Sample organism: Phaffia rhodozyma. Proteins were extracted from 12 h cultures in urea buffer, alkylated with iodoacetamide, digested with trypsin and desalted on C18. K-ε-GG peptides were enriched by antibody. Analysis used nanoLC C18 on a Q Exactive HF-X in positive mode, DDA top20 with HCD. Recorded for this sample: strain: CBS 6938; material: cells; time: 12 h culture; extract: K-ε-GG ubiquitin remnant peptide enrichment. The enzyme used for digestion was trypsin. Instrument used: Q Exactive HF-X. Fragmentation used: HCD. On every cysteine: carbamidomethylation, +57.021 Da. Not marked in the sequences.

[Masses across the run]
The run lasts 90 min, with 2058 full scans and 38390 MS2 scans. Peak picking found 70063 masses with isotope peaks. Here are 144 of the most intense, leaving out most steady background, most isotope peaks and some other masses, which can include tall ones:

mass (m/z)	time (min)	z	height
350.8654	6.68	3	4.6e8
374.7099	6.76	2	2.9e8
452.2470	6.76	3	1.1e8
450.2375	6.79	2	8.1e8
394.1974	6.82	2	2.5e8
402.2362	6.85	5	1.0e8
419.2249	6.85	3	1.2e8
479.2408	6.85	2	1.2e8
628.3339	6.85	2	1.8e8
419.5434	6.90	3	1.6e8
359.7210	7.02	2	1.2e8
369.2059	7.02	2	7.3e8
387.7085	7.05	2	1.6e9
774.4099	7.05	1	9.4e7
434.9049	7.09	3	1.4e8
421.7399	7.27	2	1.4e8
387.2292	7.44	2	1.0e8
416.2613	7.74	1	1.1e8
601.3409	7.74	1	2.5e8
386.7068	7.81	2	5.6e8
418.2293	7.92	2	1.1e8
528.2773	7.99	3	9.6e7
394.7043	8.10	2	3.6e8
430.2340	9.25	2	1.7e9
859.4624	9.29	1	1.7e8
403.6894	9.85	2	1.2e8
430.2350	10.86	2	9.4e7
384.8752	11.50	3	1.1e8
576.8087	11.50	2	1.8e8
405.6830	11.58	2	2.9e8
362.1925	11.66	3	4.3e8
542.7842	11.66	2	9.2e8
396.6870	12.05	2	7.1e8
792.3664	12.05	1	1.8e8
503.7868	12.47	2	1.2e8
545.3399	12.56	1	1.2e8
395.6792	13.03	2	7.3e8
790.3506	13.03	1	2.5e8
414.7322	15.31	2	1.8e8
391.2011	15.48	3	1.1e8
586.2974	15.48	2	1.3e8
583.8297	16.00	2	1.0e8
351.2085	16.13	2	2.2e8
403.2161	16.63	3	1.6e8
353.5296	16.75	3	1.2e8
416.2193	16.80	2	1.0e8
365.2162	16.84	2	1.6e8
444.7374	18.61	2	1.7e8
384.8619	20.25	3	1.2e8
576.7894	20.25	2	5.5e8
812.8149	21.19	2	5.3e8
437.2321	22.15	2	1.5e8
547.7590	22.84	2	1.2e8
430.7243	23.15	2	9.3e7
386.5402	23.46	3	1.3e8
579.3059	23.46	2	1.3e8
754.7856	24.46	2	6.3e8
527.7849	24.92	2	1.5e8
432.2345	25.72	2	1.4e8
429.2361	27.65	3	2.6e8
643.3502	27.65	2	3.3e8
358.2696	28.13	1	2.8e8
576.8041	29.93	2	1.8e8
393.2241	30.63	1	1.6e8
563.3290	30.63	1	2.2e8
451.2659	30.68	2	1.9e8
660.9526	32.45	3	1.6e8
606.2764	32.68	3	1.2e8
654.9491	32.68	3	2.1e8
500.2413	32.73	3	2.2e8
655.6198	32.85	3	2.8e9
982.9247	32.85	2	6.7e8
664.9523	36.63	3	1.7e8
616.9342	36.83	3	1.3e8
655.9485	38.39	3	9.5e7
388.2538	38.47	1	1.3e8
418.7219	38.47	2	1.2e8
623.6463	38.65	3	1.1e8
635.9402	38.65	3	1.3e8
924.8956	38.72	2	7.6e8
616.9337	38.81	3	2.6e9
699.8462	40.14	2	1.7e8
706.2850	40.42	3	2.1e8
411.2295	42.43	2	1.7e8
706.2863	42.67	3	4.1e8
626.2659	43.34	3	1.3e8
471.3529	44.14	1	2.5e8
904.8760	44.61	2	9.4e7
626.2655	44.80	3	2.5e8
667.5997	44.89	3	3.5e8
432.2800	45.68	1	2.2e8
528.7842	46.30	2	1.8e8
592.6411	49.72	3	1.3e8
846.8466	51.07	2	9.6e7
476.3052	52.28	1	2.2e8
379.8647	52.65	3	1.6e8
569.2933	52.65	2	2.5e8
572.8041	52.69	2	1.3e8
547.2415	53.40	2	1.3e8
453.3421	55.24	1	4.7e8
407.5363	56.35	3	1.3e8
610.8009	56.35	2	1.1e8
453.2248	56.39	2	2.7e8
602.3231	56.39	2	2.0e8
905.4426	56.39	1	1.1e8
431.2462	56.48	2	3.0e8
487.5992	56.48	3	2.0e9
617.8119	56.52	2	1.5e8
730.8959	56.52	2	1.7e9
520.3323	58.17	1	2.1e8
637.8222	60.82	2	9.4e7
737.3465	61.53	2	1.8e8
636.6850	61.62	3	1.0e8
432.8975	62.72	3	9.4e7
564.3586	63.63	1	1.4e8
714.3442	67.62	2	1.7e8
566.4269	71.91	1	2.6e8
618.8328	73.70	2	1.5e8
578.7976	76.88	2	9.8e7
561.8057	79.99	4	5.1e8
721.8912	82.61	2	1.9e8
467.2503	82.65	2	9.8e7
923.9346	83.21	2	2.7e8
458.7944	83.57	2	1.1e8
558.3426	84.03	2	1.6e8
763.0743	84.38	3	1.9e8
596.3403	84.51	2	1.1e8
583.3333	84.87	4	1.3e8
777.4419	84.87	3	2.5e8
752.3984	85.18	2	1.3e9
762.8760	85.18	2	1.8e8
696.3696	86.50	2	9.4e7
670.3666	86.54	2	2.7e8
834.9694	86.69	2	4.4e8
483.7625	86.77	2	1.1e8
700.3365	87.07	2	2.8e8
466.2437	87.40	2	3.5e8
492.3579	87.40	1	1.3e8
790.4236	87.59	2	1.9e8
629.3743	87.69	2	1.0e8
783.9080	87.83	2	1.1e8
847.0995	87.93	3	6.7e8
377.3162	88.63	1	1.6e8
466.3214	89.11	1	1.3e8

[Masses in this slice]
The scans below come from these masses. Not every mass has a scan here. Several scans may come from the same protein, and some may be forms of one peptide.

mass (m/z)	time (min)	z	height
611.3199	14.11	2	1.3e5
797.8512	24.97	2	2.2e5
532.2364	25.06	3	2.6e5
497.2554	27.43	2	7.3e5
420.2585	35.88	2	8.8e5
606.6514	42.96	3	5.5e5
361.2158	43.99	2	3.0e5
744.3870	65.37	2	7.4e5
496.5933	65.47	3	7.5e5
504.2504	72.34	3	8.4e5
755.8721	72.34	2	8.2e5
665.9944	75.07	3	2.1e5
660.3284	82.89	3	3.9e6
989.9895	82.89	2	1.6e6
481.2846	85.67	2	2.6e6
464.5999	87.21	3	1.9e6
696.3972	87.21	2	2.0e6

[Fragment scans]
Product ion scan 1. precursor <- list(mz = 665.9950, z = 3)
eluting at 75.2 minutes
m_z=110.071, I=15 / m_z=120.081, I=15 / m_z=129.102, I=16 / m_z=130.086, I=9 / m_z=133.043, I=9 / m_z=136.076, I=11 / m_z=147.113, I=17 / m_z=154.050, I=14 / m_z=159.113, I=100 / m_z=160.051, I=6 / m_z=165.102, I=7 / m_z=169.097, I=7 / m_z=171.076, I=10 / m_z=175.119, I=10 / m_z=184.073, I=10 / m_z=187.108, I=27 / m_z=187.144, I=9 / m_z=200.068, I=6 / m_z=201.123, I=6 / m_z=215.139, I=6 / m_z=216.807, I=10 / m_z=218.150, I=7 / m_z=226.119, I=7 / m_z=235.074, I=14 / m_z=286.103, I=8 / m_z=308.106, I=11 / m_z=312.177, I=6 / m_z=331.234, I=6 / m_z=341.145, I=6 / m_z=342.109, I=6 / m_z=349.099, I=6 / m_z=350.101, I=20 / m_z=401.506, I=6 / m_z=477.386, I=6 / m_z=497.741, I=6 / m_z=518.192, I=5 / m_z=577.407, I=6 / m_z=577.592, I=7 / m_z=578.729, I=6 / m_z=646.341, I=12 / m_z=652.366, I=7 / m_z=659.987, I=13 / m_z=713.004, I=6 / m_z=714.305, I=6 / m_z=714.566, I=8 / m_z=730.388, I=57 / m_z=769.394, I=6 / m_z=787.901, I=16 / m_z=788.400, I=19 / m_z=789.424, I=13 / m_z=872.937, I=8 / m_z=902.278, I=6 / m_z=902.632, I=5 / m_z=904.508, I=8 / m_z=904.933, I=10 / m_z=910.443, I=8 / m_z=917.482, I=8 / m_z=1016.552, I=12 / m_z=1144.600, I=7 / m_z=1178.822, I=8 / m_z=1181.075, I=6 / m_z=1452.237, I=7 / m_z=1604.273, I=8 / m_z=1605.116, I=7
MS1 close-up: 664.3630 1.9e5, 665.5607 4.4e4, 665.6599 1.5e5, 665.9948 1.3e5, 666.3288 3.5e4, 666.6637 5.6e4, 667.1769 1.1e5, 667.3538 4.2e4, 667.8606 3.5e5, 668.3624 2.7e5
Putative peptide: SVSM[Oxidation]DPAFQVQHSFSLAK selected as M+1, probability 99%
Peak labels: 110.071 imm(H); 120.081 imm(F); 129.102 y1-H2O; 130.086 y1-NH3; 147.113 y1; 159.113 a2; 169.097 b2-H2O; 187.108 b2; 201.123 y2-NH3; 218.150 y2; 235.074 int(SM[Oxidation]); 331.234 y3; 350.101 int(SM[Oxidation]D); 518.192 b5-H2O; 646.341 y11(2+); 652.366 y6; 659.987 parent-NH3(3+); 730.388 y13(2+); 787.901 y14(2+); 788.400 y14(2+) isotope; 789.424 y7; 872.937 y16-CH4SO(2+); 904.933 y16(2+); 917.482 y8; 1016.552 y9; 1144.600 y10

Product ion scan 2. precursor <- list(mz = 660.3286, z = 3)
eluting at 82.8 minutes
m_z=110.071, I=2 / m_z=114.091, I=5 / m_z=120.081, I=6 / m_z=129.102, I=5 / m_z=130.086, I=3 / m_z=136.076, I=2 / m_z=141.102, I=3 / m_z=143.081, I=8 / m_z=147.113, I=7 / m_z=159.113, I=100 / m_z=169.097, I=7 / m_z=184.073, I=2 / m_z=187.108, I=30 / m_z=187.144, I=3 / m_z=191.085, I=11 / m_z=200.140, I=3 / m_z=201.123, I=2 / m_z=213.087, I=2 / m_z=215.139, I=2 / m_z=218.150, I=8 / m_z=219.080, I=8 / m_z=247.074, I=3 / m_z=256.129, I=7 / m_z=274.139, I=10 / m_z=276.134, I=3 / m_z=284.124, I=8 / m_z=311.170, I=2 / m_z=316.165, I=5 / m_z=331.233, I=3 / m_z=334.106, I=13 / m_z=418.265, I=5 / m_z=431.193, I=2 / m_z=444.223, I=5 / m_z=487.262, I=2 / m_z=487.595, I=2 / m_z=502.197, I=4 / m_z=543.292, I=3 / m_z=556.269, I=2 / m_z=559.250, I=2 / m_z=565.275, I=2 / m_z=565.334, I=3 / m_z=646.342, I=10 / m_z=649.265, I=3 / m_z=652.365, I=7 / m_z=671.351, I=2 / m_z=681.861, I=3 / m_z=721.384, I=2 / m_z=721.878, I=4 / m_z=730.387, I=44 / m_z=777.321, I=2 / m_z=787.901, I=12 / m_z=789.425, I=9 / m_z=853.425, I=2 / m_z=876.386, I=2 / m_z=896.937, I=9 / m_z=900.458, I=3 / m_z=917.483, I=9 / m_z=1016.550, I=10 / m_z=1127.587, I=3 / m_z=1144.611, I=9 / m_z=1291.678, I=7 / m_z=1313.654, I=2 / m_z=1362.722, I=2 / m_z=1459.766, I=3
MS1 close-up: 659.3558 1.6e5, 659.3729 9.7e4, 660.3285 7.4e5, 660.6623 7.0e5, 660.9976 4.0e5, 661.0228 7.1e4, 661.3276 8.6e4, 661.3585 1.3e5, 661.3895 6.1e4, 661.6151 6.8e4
Putative peptide: SVSMDPAFQVQHSFSLAK, probability 99%
Peak labels: 110.071 imm(H); 120.081 imm(F); 129.102 y1-H2O; 130.086 y1-NH3; 147.113 y1; 159.113 a2; 169.097 b2-H2O; 187.108 b2; 191.085 int(SM-CO); 200.140 y2-H2O; 201.123 y2-NH3; 213.087 int(DP); 218.150 y2; 219.080 int(SM); 247.074 int(MD); 256.129 b3-H2O; 274.139 b3; 276.134 int(FQ); 284.124 int(DPA); 316.165 int(PAF); 331.233 y3; 334.106 int(SMD); 418.265 y4; 431.193 int(DPAF); 444.223 int(PAFQ); 502.197 b5-H2O; 543.292 int(PAFQV); 565.334 y5; 646.342 y11(2+); 652.365 y6; 671.351 int(PAFQVQ); 681.861 y12(2+); 721.384 y13-H2O(2+); 721.878 y13-NH3(2+); 730.387 y13(2+); 787.901 y14(2+); 789.425 y7; 853.425 y15(2+); 896.937 y16(2+); 900.458 y8-NH3; 917.483 y8; 1016.550 y9; 1127.587 y10-NH3; 1144.611 y10; 1291.678 y11; 1362.722 y12; 1459.766 y13

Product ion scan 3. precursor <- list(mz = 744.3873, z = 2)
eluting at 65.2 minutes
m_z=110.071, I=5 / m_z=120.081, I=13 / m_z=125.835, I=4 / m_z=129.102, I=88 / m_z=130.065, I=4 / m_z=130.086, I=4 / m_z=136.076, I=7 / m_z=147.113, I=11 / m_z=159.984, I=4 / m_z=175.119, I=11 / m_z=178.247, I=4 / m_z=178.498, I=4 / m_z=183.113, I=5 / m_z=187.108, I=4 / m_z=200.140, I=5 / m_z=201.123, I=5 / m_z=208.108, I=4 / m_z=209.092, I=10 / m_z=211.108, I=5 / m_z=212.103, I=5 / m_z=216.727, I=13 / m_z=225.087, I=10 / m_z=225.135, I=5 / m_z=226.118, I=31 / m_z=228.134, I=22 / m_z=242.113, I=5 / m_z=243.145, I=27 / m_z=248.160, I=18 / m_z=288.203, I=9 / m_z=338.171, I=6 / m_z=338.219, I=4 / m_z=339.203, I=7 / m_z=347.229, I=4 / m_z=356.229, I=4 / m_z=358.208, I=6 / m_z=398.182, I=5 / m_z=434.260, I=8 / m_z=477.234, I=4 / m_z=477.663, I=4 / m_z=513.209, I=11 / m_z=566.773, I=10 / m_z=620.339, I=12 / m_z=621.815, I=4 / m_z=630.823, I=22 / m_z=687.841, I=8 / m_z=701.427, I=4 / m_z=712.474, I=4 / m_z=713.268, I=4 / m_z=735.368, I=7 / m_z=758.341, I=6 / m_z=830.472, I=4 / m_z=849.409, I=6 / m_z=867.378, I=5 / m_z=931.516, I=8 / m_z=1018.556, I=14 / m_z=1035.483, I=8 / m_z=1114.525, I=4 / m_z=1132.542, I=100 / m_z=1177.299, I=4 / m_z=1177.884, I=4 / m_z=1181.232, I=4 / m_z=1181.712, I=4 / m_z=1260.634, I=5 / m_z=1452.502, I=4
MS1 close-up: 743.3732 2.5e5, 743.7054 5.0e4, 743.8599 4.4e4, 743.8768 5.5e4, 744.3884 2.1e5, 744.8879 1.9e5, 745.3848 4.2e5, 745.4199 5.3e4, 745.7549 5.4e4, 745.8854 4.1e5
Putative peptide: INKPWNDWSVTK, probability 99%
Peak labels: 129.102 y1-H2O; 130.086 y1-NH3; 147.113 y1; 183.113 int(VT-H2O); 187.108 int(SV); 200.140 a2; 201.123 int(VT); 211.108 b2-NH3; 228.134 b2; 243.145 int(NK); 248.160 y2; 338.219 b3-H2O; 339.203 b3-NH3; 347.229 y3; 356.229 b3; 398.182 int(PWN); 434.260 y4; 513.209 int(PWND); 566.773 y9(2+); 620.339 y5; 621.815 y10-H2O(2+); 630.823 y10(2+); 687.841 y11(2+); 735.368 y6; 849.409 y7; 1035.483 y8; 1114.525 y9-H2O; 1132.542 y9; 1260.634 y10

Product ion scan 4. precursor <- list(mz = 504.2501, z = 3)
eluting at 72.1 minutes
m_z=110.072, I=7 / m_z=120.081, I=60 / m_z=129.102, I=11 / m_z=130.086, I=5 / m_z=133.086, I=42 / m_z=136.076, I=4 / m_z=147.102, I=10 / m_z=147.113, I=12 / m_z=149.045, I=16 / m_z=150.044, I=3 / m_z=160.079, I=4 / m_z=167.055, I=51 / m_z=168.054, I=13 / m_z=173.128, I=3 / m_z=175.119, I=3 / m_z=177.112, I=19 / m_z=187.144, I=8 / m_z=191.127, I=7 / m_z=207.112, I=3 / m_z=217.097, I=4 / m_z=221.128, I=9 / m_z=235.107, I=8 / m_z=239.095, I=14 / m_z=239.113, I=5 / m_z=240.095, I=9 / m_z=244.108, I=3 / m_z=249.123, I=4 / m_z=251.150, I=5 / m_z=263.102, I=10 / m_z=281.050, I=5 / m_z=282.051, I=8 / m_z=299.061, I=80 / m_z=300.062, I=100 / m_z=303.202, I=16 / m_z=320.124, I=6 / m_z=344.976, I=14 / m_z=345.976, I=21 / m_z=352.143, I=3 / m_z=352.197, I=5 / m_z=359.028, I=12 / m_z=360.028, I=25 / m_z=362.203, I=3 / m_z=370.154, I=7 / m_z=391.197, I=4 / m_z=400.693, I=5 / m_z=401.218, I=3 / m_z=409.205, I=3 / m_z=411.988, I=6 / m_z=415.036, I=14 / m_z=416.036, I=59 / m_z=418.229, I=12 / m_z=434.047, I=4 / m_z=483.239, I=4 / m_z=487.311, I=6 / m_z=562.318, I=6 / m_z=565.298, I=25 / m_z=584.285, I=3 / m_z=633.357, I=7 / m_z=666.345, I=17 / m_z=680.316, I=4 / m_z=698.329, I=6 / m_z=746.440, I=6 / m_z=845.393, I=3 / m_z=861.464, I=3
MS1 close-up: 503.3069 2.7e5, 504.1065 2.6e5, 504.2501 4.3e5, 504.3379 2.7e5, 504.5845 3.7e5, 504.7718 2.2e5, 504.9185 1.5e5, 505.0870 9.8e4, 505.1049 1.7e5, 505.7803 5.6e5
Putative peptide: MTHLTNFTFDGVK, probability 99%
Peak labels: 110.072 imm(H); 120.081 imm(F); 129.102 y1-H2O; 130.086 y1-NH3; 147.113 y1; 303.202 y3; 320.124 int(FDG); 352.143 b3-H2O; 352.197 int(THL); 370.154 b3; 418.229 y4; 483.239 b4; 565.298 y5; 584.285 b5; 666.345 y6; 680.316 b6-H2O; 698.329 b6; 845.393 b7
Looks chimeric with: FDLASITNK [z=2] - 263.102 b2; 362.203 y3; 562.318 y5; 633.357 y6; 746.440 y7; 861.464 y8

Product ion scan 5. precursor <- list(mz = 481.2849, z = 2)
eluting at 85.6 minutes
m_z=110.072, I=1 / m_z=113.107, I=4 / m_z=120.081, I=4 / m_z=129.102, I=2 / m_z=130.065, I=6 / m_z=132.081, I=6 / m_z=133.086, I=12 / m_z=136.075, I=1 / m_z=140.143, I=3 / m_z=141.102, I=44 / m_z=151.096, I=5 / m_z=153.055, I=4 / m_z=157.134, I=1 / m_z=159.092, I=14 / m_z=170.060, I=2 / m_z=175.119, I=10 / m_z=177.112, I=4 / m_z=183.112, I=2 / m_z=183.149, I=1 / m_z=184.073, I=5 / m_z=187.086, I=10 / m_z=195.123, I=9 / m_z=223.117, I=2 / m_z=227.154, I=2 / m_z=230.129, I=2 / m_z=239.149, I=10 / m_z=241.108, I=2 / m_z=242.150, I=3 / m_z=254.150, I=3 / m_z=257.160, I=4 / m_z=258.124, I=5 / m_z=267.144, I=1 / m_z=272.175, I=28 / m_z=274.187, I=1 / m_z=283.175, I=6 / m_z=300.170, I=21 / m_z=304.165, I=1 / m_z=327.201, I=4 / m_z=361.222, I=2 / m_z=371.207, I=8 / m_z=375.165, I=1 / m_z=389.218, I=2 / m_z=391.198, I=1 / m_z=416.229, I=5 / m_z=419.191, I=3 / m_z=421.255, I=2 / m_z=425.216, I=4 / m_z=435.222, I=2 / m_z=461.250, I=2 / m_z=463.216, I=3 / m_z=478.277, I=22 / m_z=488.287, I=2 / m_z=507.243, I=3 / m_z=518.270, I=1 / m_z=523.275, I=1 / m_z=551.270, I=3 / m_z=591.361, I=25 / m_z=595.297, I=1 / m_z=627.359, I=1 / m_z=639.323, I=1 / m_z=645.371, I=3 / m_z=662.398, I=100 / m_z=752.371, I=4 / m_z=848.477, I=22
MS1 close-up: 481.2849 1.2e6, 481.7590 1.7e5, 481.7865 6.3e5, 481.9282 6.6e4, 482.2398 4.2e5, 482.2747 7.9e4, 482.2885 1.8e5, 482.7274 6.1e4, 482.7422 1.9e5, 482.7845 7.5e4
Putative peptide: IWAIGFVR, probability 99%
Peak labels: 120.081 imm(F); 159.092 imm(W); 175.119 y1; 230.129 int(WA-CO); 242.150 int(AIG); 257.160 y2-NH3; 258.124 int(WA); 272.175 a2; 274.187 y2; 300.170 b2; 304.165 int(GFV); 371.207 b3; 389.218 int(AIGF); 416.229 y7-NH3(2+); 421.255 y3; 461.250 y4-NH3; 478.277 y4; 591.361 y5; 645.371 y6-NH3; 662.398 y6; 848.477 y7

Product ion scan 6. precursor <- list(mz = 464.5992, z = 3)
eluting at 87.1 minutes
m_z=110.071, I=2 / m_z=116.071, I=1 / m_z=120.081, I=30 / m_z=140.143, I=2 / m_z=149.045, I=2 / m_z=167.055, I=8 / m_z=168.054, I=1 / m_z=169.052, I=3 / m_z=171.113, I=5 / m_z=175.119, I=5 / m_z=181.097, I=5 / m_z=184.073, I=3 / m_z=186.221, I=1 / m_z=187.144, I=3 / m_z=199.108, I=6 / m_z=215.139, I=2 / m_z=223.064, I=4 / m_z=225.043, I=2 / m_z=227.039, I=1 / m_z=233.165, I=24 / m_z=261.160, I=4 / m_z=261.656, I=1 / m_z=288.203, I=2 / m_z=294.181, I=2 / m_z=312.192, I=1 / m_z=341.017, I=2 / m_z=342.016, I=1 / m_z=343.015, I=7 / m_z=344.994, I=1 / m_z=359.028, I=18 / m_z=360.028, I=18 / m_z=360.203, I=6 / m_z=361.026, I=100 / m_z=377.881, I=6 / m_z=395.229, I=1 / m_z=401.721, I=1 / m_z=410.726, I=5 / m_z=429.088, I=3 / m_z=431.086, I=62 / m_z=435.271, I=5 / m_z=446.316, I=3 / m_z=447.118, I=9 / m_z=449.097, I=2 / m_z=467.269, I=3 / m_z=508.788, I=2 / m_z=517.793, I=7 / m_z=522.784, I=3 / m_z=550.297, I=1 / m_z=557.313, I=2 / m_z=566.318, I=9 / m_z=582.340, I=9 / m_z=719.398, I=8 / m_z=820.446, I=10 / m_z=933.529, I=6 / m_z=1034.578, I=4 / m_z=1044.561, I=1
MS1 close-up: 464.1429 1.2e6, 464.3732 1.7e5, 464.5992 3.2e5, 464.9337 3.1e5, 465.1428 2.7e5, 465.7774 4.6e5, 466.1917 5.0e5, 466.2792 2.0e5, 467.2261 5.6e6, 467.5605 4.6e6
Putative peptide: FLPTLTHFFIR, probability 99%
Peak labels: 110.071 imm(H); 120.081 imm(F); 175.119 y1; 233.165 a2; 261.160 b2; 288.203 y2; 294.181 int(LPT-H2O); 312.192 int(LPT); 360.203 y5(2+); 377.881 y9(3+); 401.721 y6-H2O(2+); 410.726 y6(2+); 435.271 y3; 467.269 y7(2+); 508.788 y8-H2O(2+); 517.793 y8(2+); 550.297 int(PTLTH); 557.313 y9-H2O(2+); 566.318 y9(2+); 582.340 y4; 719.398 y5; 820.446 y6; 933.529 y7; 1034.578 y8

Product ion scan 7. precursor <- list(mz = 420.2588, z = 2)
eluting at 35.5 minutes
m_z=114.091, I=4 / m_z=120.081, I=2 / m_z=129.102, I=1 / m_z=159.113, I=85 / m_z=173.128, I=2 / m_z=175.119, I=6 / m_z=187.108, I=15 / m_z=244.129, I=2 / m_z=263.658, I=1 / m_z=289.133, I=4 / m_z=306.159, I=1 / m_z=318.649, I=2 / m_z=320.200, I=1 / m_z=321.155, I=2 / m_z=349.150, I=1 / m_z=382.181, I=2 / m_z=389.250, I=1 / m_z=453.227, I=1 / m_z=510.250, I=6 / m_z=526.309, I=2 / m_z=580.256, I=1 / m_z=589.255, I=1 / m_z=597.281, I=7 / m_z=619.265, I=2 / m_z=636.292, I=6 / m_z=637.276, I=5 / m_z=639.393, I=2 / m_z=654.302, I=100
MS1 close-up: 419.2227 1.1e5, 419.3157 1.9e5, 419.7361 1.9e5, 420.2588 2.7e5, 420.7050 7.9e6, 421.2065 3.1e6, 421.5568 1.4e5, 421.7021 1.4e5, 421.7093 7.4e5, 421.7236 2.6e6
Putative peptide: SLIHLTR, probability 90%
Peak labels: 173.128 a2; 175.119 y1; 263.658 y4(2+); 320.200 y5(2+); 389.250 y3; 526.309 y4; 639.393 y5
Looks chimeric with: SVGSGFMR [z=2] - 187.108 b2; 244.129 b3; 306.159 y2; 453.227 y3; 510.250 y4; 597.281 y5; 654.302 y6

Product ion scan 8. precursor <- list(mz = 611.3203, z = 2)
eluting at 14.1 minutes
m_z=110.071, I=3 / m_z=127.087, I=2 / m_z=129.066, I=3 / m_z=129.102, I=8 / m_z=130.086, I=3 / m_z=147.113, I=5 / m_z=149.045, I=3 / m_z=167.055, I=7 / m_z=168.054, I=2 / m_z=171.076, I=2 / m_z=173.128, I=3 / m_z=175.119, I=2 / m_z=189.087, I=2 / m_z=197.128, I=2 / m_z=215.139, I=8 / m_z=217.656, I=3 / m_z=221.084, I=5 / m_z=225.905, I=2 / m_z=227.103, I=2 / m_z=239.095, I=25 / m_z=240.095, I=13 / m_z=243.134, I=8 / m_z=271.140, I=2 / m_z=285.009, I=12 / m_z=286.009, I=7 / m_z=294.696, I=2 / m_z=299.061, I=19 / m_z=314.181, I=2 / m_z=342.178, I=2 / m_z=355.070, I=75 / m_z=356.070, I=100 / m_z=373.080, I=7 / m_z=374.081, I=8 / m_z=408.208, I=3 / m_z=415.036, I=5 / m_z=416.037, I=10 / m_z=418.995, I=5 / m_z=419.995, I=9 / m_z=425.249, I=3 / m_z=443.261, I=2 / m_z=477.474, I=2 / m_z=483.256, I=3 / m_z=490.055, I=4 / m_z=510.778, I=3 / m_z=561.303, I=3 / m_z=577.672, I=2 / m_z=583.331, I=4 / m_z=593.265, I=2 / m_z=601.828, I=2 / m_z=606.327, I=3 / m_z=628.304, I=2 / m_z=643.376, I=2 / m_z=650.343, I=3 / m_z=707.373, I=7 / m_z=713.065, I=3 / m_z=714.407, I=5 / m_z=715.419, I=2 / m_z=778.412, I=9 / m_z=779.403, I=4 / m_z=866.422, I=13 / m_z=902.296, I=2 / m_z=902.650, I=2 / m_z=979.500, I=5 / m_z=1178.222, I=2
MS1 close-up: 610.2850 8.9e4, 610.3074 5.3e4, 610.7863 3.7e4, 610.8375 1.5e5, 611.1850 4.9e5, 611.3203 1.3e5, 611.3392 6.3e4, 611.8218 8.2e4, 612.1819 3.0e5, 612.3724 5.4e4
Putative peptide: ELISEK[GG]SSSK, probability 90%
Peak labels: 129.102 y1-H2O; 130.086 y1-NH3; 147.113 y1; 215.139 a2; 243.134 b2; 408.208 y4; 650.343 y5; 866.422 y7; 979.500 y8

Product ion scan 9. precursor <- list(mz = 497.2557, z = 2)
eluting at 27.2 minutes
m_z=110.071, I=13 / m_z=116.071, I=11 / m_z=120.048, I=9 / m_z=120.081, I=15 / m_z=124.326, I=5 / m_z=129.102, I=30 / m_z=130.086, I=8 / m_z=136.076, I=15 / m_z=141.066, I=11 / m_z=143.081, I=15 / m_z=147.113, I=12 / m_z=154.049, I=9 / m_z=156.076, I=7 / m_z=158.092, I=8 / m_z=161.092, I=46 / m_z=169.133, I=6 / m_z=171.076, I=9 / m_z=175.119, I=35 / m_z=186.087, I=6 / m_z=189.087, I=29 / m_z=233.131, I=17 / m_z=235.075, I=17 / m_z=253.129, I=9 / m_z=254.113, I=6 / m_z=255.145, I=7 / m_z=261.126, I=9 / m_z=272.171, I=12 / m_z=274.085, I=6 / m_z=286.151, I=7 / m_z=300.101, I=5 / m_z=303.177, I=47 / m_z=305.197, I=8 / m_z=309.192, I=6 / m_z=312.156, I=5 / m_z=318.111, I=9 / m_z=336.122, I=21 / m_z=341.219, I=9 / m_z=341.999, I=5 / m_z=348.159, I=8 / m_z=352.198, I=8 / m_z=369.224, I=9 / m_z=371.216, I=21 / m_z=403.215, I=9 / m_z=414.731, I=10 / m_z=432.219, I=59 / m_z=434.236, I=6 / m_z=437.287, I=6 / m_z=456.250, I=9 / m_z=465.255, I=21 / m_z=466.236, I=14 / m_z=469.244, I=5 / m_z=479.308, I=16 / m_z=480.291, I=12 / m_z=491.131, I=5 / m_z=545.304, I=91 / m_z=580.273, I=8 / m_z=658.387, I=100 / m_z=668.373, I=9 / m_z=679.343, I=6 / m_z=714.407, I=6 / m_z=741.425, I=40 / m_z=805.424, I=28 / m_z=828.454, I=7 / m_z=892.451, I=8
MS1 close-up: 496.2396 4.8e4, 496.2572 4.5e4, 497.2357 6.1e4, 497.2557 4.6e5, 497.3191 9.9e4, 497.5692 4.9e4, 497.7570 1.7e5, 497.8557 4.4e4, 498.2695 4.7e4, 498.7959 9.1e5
Putative peptide: TSM[Oxidation]LLEQR, probability 99%
Peak labels: 158.092 y1-NH3; 161.092 a2; 171.076 b2-H2O; 175.119 y1; 189.087 b2; 233.131 int(M[Oxidation]L-CO); 235.075 int(SM[Oxidation]); 261.126 int(M[Oxidation]L); 286.151 y2-NH3; 303.177 y2; 318.111 b3-H2O; 336.122 b3; 348.159 int(SM[Oxidation]L); 371.216 y6-CH4SO(2+); 403.215 y6(2+); 432.219 y3; 465.255 parent-CH4SO(2+); 545.304 y4; 658.387 y5; 741.425 y6-CH4SO; 805.424 y6; 828.454 y7-CH4SO; 892.451 y7

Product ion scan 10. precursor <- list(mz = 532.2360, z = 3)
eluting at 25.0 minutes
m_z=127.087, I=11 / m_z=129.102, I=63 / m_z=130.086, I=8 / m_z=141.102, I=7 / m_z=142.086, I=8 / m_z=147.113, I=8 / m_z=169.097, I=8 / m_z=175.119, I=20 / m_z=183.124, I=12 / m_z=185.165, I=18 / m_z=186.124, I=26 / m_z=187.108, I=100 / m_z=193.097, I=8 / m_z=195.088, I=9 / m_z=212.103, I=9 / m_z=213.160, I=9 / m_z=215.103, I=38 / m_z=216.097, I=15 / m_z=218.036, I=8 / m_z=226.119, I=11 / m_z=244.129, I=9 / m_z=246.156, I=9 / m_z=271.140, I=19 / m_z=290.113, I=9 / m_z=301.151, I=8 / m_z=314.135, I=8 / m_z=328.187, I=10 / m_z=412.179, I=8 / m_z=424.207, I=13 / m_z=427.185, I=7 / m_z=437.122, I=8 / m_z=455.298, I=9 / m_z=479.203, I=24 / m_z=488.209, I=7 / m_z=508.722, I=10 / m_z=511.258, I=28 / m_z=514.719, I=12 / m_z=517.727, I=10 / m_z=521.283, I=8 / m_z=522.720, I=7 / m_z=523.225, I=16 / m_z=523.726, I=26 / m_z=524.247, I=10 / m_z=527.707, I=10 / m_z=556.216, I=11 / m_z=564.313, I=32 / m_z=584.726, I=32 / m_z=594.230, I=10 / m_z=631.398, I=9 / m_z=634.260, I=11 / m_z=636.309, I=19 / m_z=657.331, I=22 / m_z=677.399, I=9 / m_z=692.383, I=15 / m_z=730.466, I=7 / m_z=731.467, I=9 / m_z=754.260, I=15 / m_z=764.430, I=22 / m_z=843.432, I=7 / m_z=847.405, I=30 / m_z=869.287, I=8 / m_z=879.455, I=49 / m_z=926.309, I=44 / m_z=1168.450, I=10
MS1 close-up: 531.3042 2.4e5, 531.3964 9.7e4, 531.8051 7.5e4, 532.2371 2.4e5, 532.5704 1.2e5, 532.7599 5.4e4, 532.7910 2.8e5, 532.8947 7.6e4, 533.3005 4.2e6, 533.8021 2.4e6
Putative peptide: DVLVK[GG]GDCDSGCR, probability 99%
Peak labels: 175.119 y1; 187.108 a2; 215.103 b2; 328.187 b3; 455.298 int(LVK[GG]); 479.203 y4; 584.726 y9(2+); 594.230 y5; 634.260 y10(2+); 754.260 y6; 869.287 y7; 926.309 y8; 1168.450 y9

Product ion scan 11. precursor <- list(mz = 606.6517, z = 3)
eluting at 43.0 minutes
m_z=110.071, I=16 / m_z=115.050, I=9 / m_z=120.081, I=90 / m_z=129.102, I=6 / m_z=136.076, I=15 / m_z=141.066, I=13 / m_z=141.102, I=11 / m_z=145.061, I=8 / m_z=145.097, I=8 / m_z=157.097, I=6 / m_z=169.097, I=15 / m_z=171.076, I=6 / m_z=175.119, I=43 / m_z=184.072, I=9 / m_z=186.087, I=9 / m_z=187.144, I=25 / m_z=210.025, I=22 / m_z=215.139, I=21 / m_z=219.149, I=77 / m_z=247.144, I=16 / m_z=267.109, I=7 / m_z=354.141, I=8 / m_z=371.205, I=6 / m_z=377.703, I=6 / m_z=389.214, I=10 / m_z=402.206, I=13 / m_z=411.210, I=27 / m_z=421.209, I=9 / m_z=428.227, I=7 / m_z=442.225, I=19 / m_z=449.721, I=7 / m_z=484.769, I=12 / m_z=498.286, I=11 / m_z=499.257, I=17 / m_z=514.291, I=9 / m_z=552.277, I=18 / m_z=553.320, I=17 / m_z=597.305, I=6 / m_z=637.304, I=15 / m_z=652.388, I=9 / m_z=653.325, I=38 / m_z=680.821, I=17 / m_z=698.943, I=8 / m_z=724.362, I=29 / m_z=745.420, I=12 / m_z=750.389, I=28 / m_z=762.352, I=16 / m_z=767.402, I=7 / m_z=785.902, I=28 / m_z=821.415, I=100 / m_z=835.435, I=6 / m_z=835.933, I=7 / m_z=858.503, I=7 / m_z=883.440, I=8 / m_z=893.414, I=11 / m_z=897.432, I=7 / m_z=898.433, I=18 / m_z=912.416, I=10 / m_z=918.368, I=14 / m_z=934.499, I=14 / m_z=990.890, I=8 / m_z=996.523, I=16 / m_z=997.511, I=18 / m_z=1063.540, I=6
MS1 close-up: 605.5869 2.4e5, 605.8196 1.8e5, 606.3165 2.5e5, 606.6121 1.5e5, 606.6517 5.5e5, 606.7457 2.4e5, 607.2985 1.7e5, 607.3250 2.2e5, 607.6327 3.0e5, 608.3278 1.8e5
Putative peptide: FVK[GG]QHELPATYVDR selected as M+1, probability 99%
Peak labels: 110.071 imm(H); 120.081 imm(F); 136.076 imm(Y); 141.102 int(PA-CO); 169.097 int(PA); 175.119 y1; 219.149 a2; 247.144 b2; 267.109 int(HE); 371.205 y3-H2O; 377.703 b5(2+); 389.214 y3; 402.206 y7-H2O(2+); 411.210 y7(2+); 442.225 b6(2+); 552.277 y4; 637.304 int(K[GG]QHE); 653.325 y5; 724.362 y6; 785.902 y12(2+); 821.415 y7; 835.435 y13(2+); 835.933 y13(2+) isotope; 883.440 b6; 934.499 y8; 996.523 b7; 1063.540 y9

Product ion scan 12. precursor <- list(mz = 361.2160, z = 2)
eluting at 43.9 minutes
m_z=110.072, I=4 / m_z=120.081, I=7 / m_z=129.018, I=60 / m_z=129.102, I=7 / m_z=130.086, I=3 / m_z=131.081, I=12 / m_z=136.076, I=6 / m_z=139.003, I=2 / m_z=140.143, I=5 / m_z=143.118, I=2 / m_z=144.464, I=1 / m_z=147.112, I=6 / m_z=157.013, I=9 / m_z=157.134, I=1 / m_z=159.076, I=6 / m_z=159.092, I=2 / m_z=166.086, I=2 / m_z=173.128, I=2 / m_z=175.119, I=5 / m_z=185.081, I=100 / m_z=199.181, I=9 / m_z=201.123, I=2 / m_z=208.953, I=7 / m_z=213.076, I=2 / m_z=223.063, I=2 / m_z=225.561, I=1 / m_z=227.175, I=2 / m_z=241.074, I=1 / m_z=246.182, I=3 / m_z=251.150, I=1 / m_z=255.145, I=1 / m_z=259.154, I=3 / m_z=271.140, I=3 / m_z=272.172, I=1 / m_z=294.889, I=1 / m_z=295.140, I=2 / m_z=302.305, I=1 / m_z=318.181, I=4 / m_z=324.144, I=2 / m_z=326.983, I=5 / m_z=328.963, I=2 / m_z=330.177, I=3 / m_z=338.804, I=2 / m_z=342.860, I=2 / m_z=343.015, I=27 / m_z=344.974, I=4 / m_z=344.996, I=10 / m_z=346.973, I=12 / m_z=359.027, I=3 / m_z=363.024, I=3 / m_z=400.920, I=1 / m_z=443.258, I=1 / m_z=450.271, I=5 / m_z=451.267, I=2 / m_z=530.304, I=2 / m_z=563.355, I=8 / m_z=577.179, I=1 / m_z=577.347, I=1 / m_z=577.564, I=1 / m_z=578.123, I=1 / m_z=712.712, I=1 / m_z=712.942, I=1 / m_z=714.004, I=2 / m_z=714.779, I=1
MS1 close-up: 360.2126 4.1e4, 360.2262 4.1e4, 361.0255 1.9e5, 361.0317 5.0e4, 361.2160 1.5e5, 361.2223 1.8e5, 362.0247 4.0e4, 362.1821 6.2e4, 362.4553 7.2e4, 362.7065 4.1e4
Putative peptide: SALGFVK, probability 90%
Peak labels: 120.081 imm(F); 129.102 y1-H2O; 130.086 y1-NH3; 131.081 a2; 147.112 y1; 159.076 b2; 246.182 y2; 450.271 y4; 563.355 y5

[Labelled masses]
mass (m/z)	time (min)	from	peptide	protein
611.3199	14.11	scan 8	ELISEK[GG]SSSK	Sirtuin 2 (Silent mating type information regulation homolog) 2 ( cerevisiae) (A0A0F7SG63)
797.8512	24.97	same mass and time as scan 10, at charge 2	DVLVK[GG]GDCDSGCR	Sirtuin 2 (Silent mating type information regulation homolog) 2 ( cerevisiae) (A0A0F7SG63)
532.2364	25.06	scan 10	DVLVK[GG]GDCDSGCR	Sirtuin 2 (Silent mating type information regulation homolog) 2 ( cerevisiae) (A0A0F7SG63)
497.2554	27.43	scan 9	TSM[Oxidation]LLEQR	Translocase of outer mitochondrial membrane complex, subunit TOM40 (A0A0F7SJ14)
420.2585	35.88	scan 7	SLIHLTR	Uncharacterized conserved protein (A0A0F7SUH5)
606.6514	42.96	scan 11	FVK[GG]QHELPATYVDR selected as M+1	Sirtuin 2 (Silent mating type information regulation homolog) 2 ( cerevisiae) (A0A0F7SG63)
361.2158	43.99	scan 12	SALGFVK	Uncharacterized conserved protein (A0A0F7SUH5)
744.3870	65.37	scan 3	INKPWNDWSVTK	Translocase of outer mitochondrial membrane complex, subunit TOM40 (A0A0F7SJ14)
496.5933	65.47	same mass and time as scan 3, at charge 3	INKPWNDWSVTK	Translocase of outer mitochondrial membrane complex, subunit TOM40 (A0A0F7SJ14)
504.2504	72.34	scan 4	MTHLTNFTFDGVK	Translocase of outer mitochondrial membrane complex, subunit TOM40 (A0A0F7SJ14)
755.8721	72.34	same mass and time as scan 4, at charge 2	MTHLTNFTFDGVK	Translocase of outer mitochondrial membrane complex, subunit TOM40 (A0A0F7SJ14)
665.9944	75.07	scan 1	SVSM[Oxidation]DPAFQVQHSFSLAK selected as M+1	Translocase of outer mitochondrial membrane complex, subunit TOM40 (A0A0F7SJ14)
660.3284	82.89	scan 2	SVSMDPAFQVQHSFSLAK	Translocase of outer mitochondrial membrane complex, subunit TOM40 (A0A0F7SJ14)
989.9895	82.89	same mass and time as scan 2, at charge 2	SVSMDPAFQVQHSFSLAK	Translocase of outer mitochondrial membrane complex, subunit TOM40 (A0A0F7SJ14)
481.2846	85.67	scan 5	IWAIGFVR	Uncharacterized conserved protein (A0A0F7SUH5)
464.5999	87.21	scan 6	FLPTLTHFFIR	Sirtuin 2 (Silent mating type information regulation homolog) 2 ( cerevisiae) (A0A0F7SG63)
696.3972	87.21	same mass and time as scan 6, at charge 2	FLPTLTHFFIR	Sirtuin 2 (Silent mating type information regulation homolog) 2 ( cerevisiae) (A0A0F7SG63)

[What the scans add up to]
- Scans 1, 2, 3, 4 and 9: 4 peptides of Translocase of outer mitochondrial membrane complex, subunit TOM40 (A0A0F7SJ14, Phaffia rhodozyma). These scans cover residues 70-82, 88-105, 139-150 and 322-329 of its 376 residues.
- Scans 5, 7 and 12: 3 peptides of Uncharacterized conserved protein (A0A0F7SUH5, Phaffia rhodozyma). These scans cover residues 156-162, 246-253 and 996-1002 of its 1370 residues.
- Scans 6, 8, 10 and 11: 4 peptides of Sirtuin 2 (Silent mating type information regulation homolog) 2 ( cerevisiae) (A0A0F7SG63, Phaffia rhodozyma). These scans cover residues 210-219, 527-540, 738-748 and 905-917 of its 975 residues.